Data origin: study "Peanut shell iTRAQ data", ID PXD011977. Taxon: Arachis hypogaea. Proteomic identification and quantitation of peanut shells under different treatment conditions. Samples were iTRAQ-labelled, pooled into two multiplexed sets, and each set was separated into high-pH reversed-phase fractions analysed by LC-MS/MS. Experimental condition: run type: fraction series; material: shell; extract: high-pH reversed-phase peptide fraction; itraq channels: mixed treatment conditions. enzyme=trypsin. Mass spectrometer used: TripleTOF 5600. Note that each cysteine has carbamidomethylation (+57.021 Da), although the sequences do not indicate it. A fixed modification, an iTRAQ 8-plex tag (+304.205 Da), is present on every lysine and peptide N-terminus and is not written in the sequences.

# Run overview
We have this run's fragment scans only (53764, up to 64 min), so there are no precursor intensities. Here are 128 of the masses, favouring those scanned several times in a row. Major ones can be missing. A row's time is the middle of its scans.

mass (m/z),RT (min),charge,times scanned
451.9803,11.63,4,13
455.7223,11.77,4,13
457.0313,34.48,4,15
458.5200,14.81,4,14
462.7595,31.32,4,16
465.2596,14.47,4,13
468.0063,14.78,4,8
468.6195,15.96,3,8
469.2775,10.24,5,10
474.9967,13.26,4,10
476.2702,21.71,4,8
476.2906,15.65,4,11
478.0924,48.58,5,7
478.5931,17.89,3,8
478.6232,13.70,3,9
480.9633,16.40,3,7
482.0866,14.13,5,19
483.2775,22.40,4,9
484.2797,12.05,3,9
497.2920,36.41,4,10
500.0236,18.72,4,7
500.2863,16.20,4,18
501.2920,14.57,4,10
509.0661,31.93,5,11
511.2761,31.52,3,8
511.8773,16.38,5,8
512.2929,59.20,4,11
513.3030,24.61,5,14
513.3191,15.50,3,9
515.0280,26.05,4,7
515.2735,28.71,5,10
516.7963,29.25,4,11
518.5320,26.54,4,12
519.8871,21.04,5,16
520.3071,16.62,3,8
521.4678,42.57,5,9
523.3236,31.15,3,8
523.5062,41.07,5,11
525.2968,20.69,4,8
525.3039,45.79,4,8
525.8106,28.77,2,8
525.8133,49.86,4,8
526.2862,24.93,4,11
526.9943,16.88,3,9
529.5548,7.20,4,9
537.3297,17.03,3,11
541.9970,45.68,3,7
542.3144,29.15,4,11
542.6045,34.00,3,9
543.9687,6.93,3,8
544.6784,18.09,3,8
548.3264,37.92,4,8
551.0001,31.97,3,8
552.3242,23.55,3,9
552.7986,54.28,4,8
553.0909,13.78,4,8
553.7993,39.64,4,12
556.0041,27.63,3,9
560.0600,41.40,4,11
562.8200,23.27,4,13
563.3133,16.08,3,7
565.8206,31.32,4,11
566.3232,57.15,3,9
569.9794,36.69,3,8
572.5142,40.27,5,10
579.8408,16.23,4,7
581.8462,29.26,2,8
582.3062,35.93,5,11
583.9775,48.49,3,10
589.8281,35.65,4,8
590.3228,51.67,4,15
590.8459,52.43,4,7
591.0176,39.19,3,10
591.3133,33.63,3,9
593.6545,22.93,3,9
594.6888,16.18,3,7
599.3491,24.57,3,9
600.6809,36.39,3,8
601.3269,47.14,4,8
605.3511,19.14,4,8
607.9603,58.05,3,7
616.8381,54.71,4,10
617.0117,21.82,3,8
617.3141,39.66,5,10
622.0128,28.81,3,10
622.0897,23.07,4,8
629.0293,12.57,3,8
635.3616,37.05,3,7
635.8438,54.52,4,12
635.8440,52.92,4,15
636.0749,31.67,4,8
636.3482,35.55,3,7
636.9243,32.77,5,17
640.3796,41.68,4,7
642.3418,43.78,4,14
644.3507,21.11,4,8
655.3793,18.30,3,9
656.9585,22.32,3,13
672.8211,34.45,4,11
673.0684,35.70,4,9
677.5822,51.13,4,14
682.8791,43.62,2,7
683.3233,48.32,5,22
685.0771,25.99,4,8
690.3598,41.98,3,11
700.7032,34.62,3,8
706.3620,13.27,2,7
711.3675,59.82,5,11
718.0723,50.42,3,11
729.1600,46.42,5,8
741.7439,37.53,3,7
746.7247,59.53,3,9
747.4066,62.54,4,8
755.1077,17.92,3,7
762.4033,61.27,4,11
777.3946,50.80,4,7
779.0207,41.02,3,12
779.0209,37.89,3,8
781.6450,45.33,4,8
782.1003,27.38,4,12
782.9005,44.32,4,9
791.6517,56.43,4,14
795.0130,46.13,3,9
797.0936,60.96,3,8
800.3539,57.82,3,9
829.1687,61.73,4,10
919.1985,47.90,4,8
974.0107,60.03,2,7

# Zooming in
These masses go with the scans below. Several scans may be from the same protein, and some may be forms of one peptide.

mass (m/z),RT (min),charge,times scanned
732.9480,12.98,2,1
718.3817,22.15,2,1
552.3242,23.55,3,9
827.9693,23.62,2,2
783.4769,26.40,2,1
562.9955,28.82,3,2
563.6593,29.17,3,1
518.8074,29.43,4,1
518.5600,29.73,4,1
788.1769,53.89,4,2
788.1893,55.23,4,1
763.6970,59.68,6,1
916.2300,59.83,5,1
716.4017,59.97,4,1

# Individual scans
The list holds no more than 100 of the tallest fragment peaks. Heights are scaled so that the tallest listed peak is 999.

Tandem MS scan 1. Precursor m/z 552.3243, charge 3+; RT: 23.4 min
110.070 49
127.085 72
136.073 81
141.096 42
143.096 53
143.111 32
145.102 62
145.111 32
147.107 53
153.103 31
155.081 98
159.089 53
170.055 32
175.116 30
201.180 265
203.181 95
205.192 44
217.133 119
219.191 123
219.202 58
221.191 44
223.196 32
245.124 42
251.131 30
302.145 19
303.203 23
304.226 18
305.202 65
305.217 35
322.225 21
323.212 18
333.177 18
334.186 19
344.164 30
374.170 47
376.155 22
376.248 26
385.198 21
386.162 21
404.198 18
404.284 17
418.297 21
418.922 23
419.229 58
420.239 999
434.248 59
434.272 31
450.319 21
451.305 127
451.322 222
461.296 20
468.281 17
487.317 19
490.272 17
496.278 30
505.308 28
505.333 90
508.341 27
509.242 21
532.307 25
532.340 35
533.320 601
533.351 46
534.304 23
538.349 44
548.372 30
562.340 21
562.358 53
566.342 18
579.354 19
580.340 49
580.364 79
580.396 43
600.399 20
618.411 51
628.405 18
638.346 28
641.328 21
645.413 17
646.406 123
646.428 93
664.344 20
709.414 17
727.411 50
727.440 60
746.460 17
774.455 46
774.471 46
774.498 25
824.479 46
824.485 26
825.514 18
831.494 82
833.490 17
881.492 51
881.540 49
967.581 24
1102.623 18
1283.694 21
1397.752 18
Peak annotations: {"451.322": "y1", "580.364": "y2", "727.440": "y3", "824.479": "y4", "881.492": "y5", "420.239": "b1", "533.320": "b2", "646.406": "b3", "774.471": "b4", "831.494": "b5", "562.358": "y2-H2O", "709.414": "y3-H2O", "496.278": "y6-H2O²⁺", "628.405": "b3-H2O", "505.333": "a2", "618.411": "a3", "155.081": "internal GP", "374.170": "internal PFE"}
Sequence: DIIQGPFEK
How sure: very high, 99%

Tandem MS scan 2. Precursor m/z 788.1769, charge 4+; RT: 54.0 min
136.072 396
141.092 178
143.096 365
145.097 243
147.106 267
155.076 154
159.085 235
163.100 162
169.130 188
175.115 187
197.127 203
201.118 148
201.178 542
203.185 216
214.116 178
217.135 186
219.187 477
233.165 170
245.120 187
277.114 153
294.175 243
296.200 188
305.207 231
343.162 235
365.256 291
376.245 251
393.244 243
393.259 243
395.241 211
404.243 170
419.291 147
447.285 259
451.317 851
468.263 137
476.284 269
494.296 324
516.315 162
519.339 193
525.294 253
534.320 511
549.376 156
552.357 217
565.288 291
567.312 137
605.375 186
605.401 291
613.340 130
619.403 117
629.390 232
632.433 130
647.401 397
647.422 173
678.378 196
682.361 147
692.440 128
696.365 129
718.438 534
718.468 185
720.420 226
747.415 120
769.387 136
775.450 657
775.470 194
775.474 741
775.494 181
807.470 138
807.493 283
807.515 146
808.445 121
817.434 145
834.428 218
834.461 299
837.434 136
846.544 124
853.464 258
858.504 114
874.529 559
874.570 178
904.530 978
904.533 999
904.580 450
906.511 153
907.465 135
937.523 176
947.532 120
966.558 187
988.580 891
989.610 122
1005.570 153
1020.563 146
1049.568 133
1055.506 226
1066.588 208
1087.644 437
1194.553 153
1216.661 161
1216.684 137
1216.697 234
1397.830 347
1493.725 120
Peak annotations: {"451.317": "y1", "552.357": "y2", "807.493": "y5", "404.243": "y5²⁺", "904.533": "y6", "1005.570": "y7", "1397.830": "y11", "376.245": "b1", "447.285": "b2", "534.320": "b3", "647.401": "b4", "718.438": "b5", "775.470": "b6", "874.529": "b7", "988.580": "b8", "1087.644": "b9", "1216.684": "b10", "395.241": "y5-H2O²⁺", "494.296": "y7-H2O²⁺", "516.315": "b3-H2O", "629.390": "b4-H2O", "419.291": "a2", "619.403": "a4", "343.162": "internal NVE"}
Sequence: AASLAGVNVEFLEFPPVVTPPGTTK
How sure: very high, 99%

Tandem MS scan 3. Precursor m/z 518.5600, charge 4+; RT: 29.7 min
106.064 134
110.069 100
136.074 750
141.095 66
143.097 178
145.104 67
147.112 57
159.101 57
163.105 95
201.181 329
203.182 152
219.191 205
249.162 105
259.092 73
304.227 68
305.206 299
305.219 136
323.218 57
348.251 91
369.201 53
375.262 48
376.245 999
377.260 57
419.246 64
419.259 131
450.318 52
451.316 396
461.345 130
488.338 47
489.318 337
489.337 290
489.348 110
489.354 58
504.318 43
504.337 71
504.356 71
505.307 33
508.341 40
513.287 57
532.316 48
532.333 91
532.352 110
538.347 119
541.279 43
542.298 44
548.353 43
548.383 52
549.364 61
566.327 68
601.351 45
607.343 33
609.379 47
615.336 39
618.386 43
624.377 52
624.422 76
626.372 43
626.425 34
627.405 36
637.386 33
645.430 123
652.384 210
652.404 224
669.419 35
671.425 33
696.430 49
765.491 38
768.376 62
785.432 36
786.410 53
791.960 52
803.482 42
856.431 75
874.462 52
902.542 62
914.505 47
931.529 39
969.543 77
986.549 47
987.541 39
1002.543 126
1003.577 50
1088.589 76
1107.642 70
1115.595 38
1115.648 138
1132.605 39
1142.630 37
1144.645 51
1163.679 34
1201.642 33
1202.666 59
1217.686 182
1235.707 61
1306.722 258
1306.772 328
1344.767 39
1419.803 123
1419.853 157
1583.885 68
Peak annotations: {"451.316": "y1", "1306.772": "y5", "1419.853": "y6", "791.960": "y7²⁺", "376.245": "b1", "489.337": "b2", "652.404": "b3", "765.491": "b4", "348.251": "a1", "461.345": "a2", "136.074": "imm. Y"}
Sequence: AIYIFEKM(+15.99)K
How sure: very low, 35%

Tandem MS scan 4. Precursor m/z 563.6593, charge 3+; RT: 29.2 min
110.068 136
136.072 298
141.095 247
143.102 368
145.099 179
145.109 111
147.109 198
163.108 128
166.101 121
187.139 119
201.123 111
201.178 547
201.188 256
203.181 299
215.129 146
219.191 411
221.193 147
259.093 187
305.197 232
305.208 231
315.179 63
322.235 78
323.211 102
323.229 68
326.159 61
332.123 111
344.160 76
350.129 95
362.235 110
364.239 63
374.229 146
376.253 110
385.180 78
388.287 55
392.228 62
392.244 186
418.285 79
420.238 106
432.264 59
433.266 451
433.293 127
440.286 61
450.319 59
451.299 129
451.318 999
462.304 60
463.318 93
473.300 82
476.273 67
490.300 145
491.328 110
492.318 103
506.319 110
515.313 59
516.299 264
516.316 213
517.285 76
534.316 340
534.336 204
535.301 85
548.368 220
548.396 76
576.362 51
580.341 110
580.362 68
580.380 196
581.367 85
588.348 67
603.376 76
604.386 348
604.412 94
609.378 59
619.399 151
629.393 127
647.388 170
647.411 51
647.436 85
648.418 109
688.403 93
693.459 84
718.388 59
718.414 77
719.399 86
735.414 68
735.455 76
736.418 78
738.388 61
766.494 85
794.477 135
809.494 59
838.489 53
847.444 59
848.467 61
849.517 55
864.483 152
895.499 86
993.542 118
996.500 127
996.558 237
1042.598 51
Peak annotations: {"451.318": "y1", "376.253": "b1", "433.266": "b2", "490.300": "b3", "603.376": "b4", "718.414": "b5", "847.444": "b6", "462.304": "a3"}
Sequence: AGGIDEYLLK at M+2
How sure: moderate, 75%
Other contenders: QTIFSDLEK (very low, 15%)
More than one sequence is compatible with the scan.

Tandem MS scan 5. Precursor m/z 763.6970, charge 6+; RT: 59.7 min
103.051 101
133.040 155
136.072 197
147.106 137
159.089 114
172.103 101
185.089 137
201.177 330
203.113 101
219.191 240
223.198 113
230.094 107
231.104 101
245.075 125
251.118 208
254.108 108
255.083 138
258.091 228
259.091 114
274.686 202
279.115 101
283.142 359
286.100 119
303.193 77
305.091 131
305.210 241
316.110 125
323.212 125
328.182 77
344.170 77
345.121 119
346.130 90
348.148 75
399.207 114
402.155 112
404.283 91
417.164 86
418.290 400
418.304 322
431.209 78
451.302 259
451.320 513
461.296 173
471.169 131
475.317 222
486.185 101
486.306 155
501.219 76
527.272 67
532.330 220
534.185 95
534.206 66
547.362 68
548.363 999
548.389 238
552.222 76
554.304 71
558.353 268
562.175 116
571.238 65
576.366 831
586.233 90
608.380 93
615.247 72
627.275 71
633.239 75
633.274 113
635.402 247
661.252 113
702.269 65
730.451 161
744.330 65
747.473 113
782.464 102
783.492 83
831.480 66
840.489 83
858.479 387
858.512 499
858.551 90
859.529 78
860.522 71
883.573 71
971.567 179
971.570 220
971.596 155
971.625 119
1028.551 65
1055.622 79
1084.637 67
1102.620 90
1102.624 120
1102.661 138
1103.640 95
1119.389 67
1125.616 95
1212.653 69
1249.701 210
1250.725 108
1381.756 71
Peak annotations: {"451.320": "y1", "548.363": "y2", "274.686": "y2²⁺", "635.402": "y3", "782.464": "y4", "1055.622": "y7", "418.290": "b1", "475.317": "b2", "576.366": "b3", "730.451": "b5", "858.512": "b6", "971.570": "b7", "1102.624": "b8", "1249.701": "b9", "1125.616": "y8-NH3", "558.353": "b3-H2O", "840.489": "b6-H2O", "283.142": "internal PGQ", "305.091": "internal CSG", "345.121": "internal PCS", "417.164": "internal TDEA", "562.175": "internal PCSGC", "305.210": "whole tag"}
Sequence: IGTPGQLMFMVLDTSTDEAFVPCSGCVGCSATTFSPK
How sure: high, 90%

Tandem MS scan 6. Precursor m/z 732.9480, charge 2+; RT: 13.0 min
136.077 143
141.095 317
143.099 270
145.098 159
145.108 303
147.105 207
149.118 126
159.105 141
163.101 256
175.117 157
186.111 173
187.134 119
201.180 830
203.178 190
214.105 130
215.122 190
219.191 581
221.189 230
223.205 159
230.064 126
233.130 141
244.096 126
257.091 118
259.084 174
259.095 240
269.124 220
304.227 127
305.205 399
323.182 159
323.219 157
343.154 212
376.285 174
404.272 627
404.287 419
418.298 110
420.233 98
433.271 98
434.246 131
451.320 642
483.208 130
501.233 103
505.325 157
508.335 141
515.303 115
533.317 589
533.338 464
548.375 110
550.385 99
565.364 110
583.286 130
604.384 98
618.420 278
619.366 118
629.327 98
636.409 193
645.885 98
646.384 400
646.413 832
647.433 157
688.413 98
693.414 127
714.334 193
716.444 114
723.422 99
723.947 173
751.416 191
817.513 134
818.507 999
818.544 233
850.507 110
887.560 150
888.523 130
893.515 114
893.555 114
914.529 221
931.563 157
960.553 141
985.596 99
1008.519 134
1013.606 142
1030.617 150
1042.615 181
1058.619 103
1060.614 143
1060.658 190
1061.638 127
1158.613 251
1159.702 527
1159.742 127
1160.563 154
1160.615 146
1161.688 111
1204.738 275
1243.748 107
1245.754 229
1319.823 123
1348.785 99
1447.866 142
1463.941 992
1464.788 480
Peak annotations: {"451.320": "y1", "548.375": "y2", "1061.638": "y6", "404.287": "b1", "533.317": "b2", "376.285": "a1", "505.325": "a2", "723.947": "precursor-H2O²⁺"}
Sequence: VERVEPK
How sure: low, 45%
Probable second peptide in the scan: VELPGNVK/2 at m/z 732.45, with b3 646.413, y5 818.507, b6 914.529, b7 1013.606

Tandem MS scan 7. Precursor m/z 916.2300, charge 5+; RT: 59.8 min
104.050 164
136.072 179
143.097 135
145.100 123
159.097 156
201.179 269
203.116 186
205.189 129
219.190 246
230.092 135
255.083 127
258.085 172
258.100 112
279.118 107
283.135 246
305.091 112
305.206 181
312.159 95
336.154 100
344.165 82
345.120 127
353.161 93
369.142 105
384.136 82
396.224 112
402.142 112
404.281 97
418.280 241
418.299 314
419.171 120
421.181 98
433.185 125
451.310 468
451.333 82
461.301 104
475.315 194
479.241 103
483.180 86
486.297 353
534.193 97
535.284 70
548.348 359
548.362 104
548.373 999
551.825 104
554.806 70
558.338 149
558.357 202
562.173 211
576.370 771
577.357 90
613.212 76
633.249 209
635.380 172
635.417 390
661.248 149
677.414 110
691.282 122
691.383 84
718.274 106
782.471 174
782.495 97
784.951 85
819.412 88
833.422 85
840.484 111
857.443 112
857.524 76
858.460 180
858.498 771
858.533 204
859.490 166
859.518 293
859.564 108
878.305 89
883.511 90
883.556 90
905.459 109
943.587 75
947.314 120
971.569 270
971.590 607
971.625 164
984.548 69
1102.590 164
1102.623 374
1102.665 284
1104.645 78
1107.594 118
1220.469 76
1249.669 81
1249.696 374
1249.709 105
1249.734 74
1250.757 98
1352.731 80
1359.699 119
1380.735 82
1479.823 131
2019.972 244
The same neutral mass as scan 5, in a different charge state and at about the same time. The peaks in common include that scan's b3, b6, b7, b8, b9, y1, y2 and y4.
Peak annotations: {"451.310": "y1", "548.373": "y2", "782.471": "y4", "883.511": "y5", "984.548": "y6", "1359.699": "y10", "418.299": "b1", "475.315": "b2", "576.370": "b3", "858.498": "b6", "971.590": "b7", "1102.623": "b8", "1249.696": "b9", "1380.735": "b10", "1479.823": "b11", "558.357": "b3-H2O", "840.484": "b6-H2O", "943.587": "a7", "305.091": "internal CSG", "336.154": "internal TFS", "396.224": "internal PGQL", "402.142": "internal PCSG", "562.173": "internal PCSGC", "661.248": "internal PCSGCV", "104.050": "imm. M"}
Sequence: IGTPGQLMFMVLDTSTDEAFVPCSGCVGCSATTFSPK
How sure: high, 90%

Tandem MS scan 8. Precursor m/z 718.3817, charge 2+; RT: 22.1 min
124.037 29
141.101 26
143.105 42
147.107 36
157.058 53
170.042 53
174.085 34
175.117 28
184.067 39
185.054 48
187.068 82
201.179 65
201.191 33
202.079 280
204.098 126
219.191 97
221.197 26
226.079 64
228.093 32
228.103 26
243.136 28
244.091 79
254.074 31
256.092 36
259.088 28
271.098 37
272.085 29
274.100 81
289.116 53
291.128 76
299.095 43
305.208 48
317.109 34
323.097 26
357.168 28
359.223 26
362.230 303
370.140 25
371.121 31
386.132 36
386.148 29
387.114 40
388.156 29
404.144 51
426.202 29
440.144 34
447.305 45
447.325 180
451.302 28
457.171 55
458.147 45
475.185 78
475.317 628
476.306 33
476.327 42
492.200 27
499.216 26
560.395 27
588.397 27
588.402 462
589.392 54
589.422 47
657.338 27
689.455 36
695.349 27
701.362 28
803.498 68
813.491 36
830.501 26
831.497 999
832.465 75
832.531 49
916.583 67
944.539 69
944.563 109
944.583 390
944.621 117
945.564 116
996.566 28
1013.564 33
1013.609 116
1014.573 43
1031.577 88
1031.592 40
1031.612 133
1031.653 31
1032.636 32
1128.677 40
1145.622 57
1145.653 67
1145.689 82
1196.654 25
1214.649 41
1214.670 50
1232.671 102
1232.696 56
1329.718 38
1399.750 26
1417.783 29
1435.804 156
Peak annotations: {"204.098": "y2", "291.128": "y3", "492.200": "y5", "362.230": "b1", "475.317": "b2", "588.402": "b3", "831.497": "b5", "944.563": "b6", "1031.612": "b7", "1145.653": "b8", "1232.671": "b9", "187.068": "y2-NH3", "274.100": "y3-NH3", "475.185": "y5-NH3", "813.491": "b5-H2O", "1013.609": "b7-H2O", "1014.573": "b7-NH3", "1214.670": "b9-H2O", "1329.718": "b10-NH3", "447.325": "a2", "226.079": "internal EN-H2O", "243.136": "internal IE", "244.091": "internal EN", "289.116": "internal SNS", "945.564": "b6+i"}
Sequence: GIIENISNSNA
How sure: very high, 99%

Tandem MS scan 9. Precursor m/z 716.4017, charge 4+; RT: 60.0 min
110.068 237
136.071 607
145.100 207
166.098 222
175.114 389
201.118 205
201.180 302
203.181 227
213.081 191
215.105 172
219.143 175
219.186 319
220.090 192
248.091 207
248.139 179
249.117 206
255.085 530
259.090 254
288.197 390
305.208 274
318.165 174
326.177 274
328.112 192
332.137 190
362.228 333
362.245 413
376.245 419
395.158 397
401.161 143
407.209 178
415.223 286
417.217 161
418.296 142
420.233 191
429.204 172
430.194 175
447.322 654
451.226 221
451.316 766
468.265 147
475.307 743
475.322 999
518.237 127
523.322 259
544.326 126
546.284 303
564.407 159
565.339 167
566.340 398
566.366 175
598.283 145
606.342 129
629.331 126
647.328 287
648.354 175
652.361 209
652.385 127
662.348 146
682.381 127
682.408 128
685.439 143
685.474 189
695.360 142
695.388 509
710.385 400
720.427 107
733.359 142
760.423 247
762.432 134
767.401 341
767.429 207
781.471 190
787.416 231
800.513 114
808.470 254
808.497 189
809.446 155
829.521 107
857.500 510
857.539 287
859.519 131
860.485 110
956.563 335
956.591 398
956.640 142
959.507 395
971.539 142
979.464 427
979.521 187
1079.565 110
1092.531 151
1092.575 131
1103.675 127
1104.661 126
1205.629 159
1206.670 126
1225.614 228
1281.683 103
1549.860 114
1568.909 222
Peak annotations: {"451.316": "y1", "566.340": "y2", "695.388": "y3", "808.470": "y4", "971.539": "y5", "362.228": "b1", "475.322": "b2", "857.500": "b6", "956.563": "b7", "447.322": "a2"}
Sequence: GLPIN(+0.98)GVFVTFTGLGLYLEDK
How sure: high, 85%

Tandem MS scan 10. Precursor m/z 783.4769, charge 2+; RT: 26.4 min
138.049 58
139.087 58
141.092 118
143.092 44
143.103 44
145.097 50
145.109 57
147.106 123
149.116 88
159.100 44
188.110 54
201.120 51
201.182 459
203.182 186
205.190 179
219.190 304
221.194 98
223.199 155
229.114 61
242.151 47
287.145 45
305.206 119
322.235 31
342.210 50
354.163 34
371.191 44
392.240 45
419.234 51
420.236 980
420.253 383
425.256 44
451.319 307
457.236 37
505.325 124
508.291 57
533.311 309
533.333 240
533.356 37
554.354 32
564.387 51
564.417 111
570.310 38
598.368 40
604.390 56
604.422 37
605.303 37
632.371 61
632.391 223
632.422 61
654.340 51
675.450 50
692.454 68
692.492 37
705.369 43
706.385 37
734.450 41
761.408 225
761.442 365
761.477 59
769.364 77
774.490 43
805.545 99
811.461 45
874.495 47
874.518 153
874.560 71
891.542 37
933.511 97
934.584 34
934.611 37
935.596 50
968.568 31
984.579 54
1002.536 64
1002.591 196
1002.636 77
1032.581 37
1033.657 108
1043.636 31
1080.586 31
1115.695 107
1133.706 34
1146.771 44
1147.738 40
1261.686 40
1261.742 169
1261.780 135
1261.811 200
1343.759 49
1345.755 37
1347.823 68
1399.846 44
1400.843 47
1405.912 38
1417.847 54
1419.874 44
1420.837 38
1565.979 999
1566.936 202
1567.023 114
Peak annotations: {"451.319": "y1", "692.454": "y3", "805.545": "y4", "934.584": "y5", "1033.657": "y6", "420.236": "b1", "533.333": "b2", "632.391": "b3", "761.442": "b4", "874.518": "b5", "1002.591": "b6", "984.579": "b6-H2O", "392.240": "a1", "505.325": "a2", "604.390": "a3", "774.490": "precursor-H2O²⁺", "1565.979": "precursor", "371.191": "internal ELQ"}
Sequence: DIVELQLK
How sure: low, 50%
Other contenders: DLVELQIK (low, 50%)
The I/L forms fit the peaks equally well.

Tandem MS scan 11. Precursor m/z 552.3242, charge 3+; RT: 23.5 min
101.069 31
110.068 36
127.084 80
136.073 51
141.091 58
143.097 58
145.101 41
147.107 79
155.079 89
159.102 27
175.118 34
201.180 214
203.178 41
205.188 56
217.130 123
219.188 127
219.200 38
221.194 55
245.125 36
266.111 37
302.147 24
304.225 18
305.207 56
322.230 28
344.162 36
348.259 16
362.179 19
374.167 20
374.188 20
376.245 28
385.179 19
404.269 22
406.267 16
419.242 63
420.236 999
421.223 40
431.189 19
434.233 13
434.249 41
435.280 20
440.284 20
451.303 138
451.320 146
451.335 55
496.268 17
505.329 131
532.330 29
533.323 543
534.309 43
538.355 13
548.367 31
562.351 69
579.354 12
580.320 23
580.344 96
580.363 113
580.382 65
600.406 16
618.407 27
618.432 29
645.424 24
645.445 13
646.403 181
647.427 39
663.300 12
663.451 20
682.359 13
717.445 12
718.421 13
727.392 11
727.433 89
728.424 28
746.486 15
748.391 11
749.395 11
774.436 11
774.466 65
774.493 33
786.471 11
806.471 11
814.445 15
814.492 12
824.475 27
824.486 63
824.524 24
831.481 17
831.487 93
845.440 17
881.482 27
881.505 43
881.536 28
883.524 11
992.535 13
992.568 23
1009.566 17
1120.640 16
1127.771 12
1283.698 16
Same precursor as scan 1 and at about the same time. The peaks in common include scan 1's b3, b4, b5, y1, y2, y3, y4 and y5.
Peak annotations: {"451.320": "y1", "580.363": "y2", "727.433": "y3", "824.486": "y4", "881.505": "y5", "1009.566": "y6", "420.236": "b1", "533.323": "b2", "646.403": "b3", "774.466": "b4", "831.487": "b5", "562.351": "y2-H2O", "806.471": "y4-H2O", "992.535": "y6-NH3", "505.329": "a2", "618.407": "a3"}
Sequence: DIIQGPFEK
How sure: very high, 99%

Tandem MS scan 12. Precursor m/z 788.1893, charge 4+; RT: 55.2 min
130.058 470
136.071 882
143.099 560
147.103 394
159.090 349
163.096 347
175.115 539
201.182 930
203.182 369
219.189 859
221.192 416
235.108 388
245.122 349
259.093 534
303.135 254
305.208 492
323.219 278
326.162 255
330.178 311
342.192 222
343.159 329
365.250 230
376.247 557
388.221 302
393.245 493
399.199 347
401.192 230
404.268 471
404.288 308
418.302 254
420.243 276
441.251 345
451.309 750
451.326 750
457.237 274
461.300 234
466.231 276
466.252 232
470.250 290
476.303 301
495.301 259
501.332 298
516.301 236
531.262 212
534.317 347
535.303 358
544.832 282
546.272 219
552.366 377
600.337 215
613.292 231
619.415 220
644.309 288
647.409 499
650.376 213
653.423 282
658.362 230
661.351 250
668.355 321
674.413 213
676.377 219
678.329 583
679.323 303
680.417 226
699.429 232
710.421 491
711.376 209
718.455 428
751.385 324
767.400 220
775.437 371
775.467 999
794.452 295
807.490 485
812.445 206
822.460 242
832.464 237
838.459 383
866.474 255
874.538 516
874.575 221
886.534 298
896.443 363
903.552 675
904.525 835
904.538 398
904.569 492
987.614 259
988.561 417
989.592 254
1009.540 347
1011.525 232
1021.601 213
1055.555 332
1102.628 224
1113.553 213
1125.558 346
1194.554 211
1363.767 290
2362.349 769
The same precursor as scan 2. The peaks in common include that scan's b4, b6, b7, b8, y1, y2, y5 and y6.
Peak annotations: {"451.326": "y1", "552.366": "y2", "653.423": "y3", "710.421": "y4", "807.490": "y5", "904.538": "y6", "699.429": "y11²⁺", "376.247": "b1", "534.317": "b3", "647.409": "b4", "775.467": "b6", "874.538": "b7", "988.561": "b8", "1363.767": "b11", "886.534": "y6-H2O", "516.301": "b3-H2O", "619.415": "a4"}
Sequence: AASLAGVNVEFLEFPPVVTPPGTTK
How sure: very high, 99%

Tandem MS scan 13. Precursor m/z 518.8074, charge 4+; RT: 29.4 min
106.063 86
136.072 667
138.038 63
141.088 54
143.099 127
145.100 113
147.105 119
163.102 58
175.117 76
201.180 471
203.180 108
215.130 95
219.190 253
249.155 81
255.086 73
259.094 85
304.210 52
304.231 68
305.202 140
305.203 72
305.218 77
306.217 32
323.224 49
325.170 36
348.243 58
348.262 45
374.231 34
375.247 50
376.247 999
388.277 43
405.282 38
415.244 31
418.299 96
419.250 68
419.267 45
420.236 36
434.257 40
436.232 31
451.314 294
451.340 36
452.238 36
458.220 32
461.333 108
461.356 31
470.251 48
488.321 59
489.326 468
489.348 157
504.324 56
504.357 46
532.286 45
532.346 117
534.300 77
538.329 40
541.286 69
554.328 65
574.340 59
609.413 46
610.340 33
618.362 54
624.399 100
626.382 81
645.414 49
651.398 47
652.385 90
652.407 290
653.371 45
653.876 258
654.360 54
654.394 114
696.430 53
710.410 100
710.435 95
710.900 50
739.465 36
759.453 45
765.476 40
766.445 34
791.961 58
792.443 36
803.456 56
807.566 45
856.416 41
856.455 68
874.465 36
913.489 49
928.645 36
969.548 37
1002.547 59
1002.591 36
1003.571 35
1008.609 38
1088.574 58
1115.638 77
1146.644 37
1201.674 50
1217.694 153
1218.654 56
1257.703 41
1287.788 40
Peak annotations: {"451.314": "y1", "653.876": "y5²⁺", "710.435": "y6²⁺", "791.961": "y7²⁺", "376.247": "b1", "489.326": "b2", "652.407": "b3", "765.476": "b4", "461.333": "a2", "624.399": "a3", "136.072": "imm. Y"}
Sequence: AIYIFEKM(+15.99)K at M+1
How sure: high, 95%

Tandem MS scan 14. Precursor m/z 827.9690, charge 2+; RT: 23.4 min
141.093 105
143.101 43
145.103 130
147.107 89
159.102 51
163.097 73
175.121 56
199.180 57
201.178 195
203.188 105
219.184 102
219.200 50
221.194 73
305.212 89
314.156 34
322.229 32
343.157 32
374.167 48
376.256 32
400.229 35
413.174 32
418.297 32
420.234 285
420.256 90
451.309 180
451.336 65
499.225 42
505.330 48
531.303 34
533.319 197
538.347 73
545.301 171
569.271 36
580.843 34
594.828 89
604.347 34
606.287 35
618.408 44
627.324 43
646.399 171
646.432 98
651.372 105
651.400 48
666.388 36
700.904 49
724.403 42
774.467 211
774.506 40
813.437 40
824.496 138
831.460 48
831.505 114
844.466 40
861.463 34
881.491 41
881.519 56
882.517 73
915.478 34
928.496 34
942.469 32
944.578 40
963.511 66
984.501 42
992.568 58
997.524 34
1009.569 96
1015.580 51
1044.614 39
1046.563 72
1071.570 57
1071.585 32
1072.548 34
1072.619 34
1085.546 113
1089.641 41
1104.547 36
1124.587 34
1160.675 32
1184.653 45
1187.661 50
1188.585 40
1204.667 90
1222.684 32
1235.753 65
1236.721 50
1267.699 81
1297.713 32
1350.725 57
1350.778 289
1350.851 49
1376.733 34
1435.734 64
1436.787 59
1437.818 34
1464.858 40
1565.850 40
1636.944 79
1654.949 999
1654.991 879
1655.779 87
The same neutral mass as scan 11, in a different charge state and at about the same time. Recurring here: scan 11's b1, b2, b3, b4, y4, y5 and y6.
Peak annotations: {"824.496": "y4", "881.491": "y5", "1009.569": "y6", "1235.753": "y8", "420.234": "b1", "533.319": "b2", "646.399": "b3", "774.467": "b4", "1204.667": "b8", "505.330": "a2", "618.408": "a3", "305.212": "whole tag"}
Sequence: DIIQGPFEK
How sure: very high, 99%

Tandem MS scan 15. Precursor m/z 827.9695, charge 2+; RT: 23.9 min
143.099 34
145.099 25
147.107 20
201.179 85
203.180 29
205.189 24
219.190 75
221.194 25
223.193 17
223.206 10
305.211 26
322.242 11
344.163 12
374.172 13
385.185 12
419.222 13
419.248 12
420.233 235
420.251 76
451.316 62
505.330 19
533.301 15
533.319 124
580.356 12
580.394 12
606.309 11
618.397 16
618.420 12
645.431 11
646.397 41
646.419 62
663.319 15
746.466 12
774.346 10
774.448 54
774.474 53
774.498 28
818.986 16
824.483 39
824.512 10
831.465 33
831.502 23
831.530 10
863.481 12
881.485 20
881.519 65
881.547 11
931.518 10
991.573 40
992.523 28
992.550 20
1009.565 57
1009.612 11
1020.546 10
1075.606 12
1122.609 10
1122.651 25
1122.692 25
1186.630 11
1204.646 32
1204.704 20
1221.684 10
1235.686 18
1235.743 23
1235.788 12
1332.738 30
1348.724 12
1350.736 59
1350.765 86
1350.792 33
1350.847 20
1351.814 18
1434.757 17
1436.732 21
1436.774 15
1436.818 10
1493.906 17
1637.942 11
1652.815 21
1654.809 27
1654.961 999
The same precursor as scan 14 and at about the same time. Recurring here: that scan's b1, b2, b3, b4, b8, y4, y6 and y8.
Peak annotations: {"451.316": "y1", "580.356": "y2", "824.483": "y4", "881.519": "y5", "1009.565": "y6", "1122.651": "y7", "1235.743": "y8", "420.233": "b1", "533.319": "b2", "646.397": "b3", "774.474": "b4", "831.502": "b5", "1075.606": "b7", "1204.646": "b8", "863.481": "y5-H2O", "992.523": "y6-NH3", "1186.630": "b8-H2O", "505.330": "a2", "618.420": "a3", "746.466": "a4", "818.986": "precursor-H2O²⁺", "1654.961": "precursor", "374.172": "internal PFE", "305.211": "whole tag"}
Sequence: DIIQGPFEK
How sure: very high, 99%

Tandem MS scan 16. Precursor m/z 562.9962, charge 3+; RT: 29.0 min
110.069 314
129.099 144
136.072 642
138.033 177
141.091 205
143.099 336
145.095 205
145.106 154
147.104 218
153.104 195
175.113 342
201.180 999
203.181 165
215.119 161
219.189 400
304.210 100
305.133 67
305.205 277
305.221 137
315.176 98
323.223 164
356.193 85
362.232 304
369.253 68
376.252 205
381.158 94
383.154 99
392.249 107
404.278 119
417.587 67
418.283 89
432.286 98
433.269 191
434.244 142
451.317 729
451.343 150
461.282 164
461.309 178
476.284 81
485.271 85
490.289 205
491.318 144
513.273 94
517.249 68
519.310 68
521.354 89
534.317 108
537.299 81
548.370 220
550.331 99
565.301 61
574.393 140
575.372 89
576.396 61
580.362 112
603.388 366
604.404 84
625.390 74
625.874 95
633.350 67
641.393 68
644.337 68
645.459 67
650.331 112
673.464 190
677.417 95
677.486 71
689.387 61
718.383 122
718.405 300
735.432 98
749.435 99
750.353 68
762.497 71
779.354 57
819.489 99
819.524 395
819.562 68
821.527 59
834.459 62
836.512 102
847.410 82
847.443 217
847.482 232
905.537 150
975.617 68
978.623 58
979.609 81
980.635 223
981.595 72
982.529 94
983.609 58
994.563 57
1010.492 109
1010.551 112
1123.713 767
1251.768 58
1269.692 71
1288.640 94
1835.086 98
Peak annotations: {"451.317": "y1", "677.486": "y3", "376.252": "b1", "433.269": "b2", "490.289": "b3", "603.388": "b4", "718.405": "b5", "847.443": "b6", "1010.492": "b7"}
Sequence: AGGIDEYLLK
How sure: very high, 99%

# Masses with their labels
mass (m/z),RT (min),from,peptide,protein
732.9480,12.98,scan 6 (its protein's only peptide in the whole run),VERVEPK (only a guess),"Uncharacterized protein (A0A444WTY1), if the peptide is right (rests on one peptide)"
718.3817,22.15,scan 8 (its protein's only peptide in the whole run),GIIENISNSNA,Ubiquitin-like 1-activating enzyme E1A (A0A445CNJ3) (rests on one peptide)
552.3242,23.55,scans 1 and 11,DIIQGPFEK,CHI-II
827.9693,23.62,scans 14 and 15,DIIQGPFEK,CHI-II
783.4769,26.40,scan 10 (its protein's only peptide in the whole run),DIVELQLK (I or L uncertain),Biotin carboxyl carrier protein of acetyl-CoA carboxylase (A0A444ZQZ4) (rests on one peptide)
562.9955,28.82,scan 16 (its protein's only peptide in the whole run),AGGIDEYLLK,Large ribosomal subunit protein bL28m (A0A445AK80) (rests on one peptide)
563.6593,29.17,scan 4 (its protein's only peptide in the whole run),AGGIDEYLLK at M+2 (uncertain),"Large ribosomal subunit protein bL28m (A0A445AK80), if the peptide is right (rests on one peptide)"
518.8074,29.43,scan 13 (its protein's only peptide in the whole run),AIYIFEKM(+15.99)K at M+1,Pentatricopeptide repeat-containing protein (A0A444ZIB1) (rests on one peptide)
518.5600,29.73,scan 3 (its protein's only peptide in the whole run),AIYIFEKM(+15.99)K (only a guess),"Pentatricopeptide repeat-containing protein (A0A444ZIB1), if the peptide is right (rests on one peptide)"
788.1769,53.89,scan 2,AASLAGVNVEFLEFPPVVTPPGTTK,CHI-II
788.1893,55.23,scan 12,AASLAGVNVEFLEFPPVVTPPGTTK,CHI-II
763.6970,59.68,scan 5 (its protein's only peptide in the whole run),IGTPGQLMFMVLDTSTDEAFVPCSGCVGCSATTFSPK,Peptidase A1 domain-containing protein (A0A445C9G1) (rests on one peptide)
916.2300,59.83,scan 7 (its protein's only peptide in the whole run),IGTPGQLMFMVLDTSTDEAFVPCSGCVGCSATTFSPK,Peptidase A1 domain-containing protein (A0A445C9G1) (rests on one peptide)
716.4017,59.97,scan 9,GLPIN(+0.98)GVFVTFTGLGLYLEDK,CHI-II

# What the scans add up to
- Scans 1, 2, 9, 11, 12, 14 and 15: 3 peptides of Chalcone-flavonone isomerase family protein (CHI-II, A0A0B5HBM1). These scans cover residues 4-28, 39-59 and 85-93 of its 224 residues.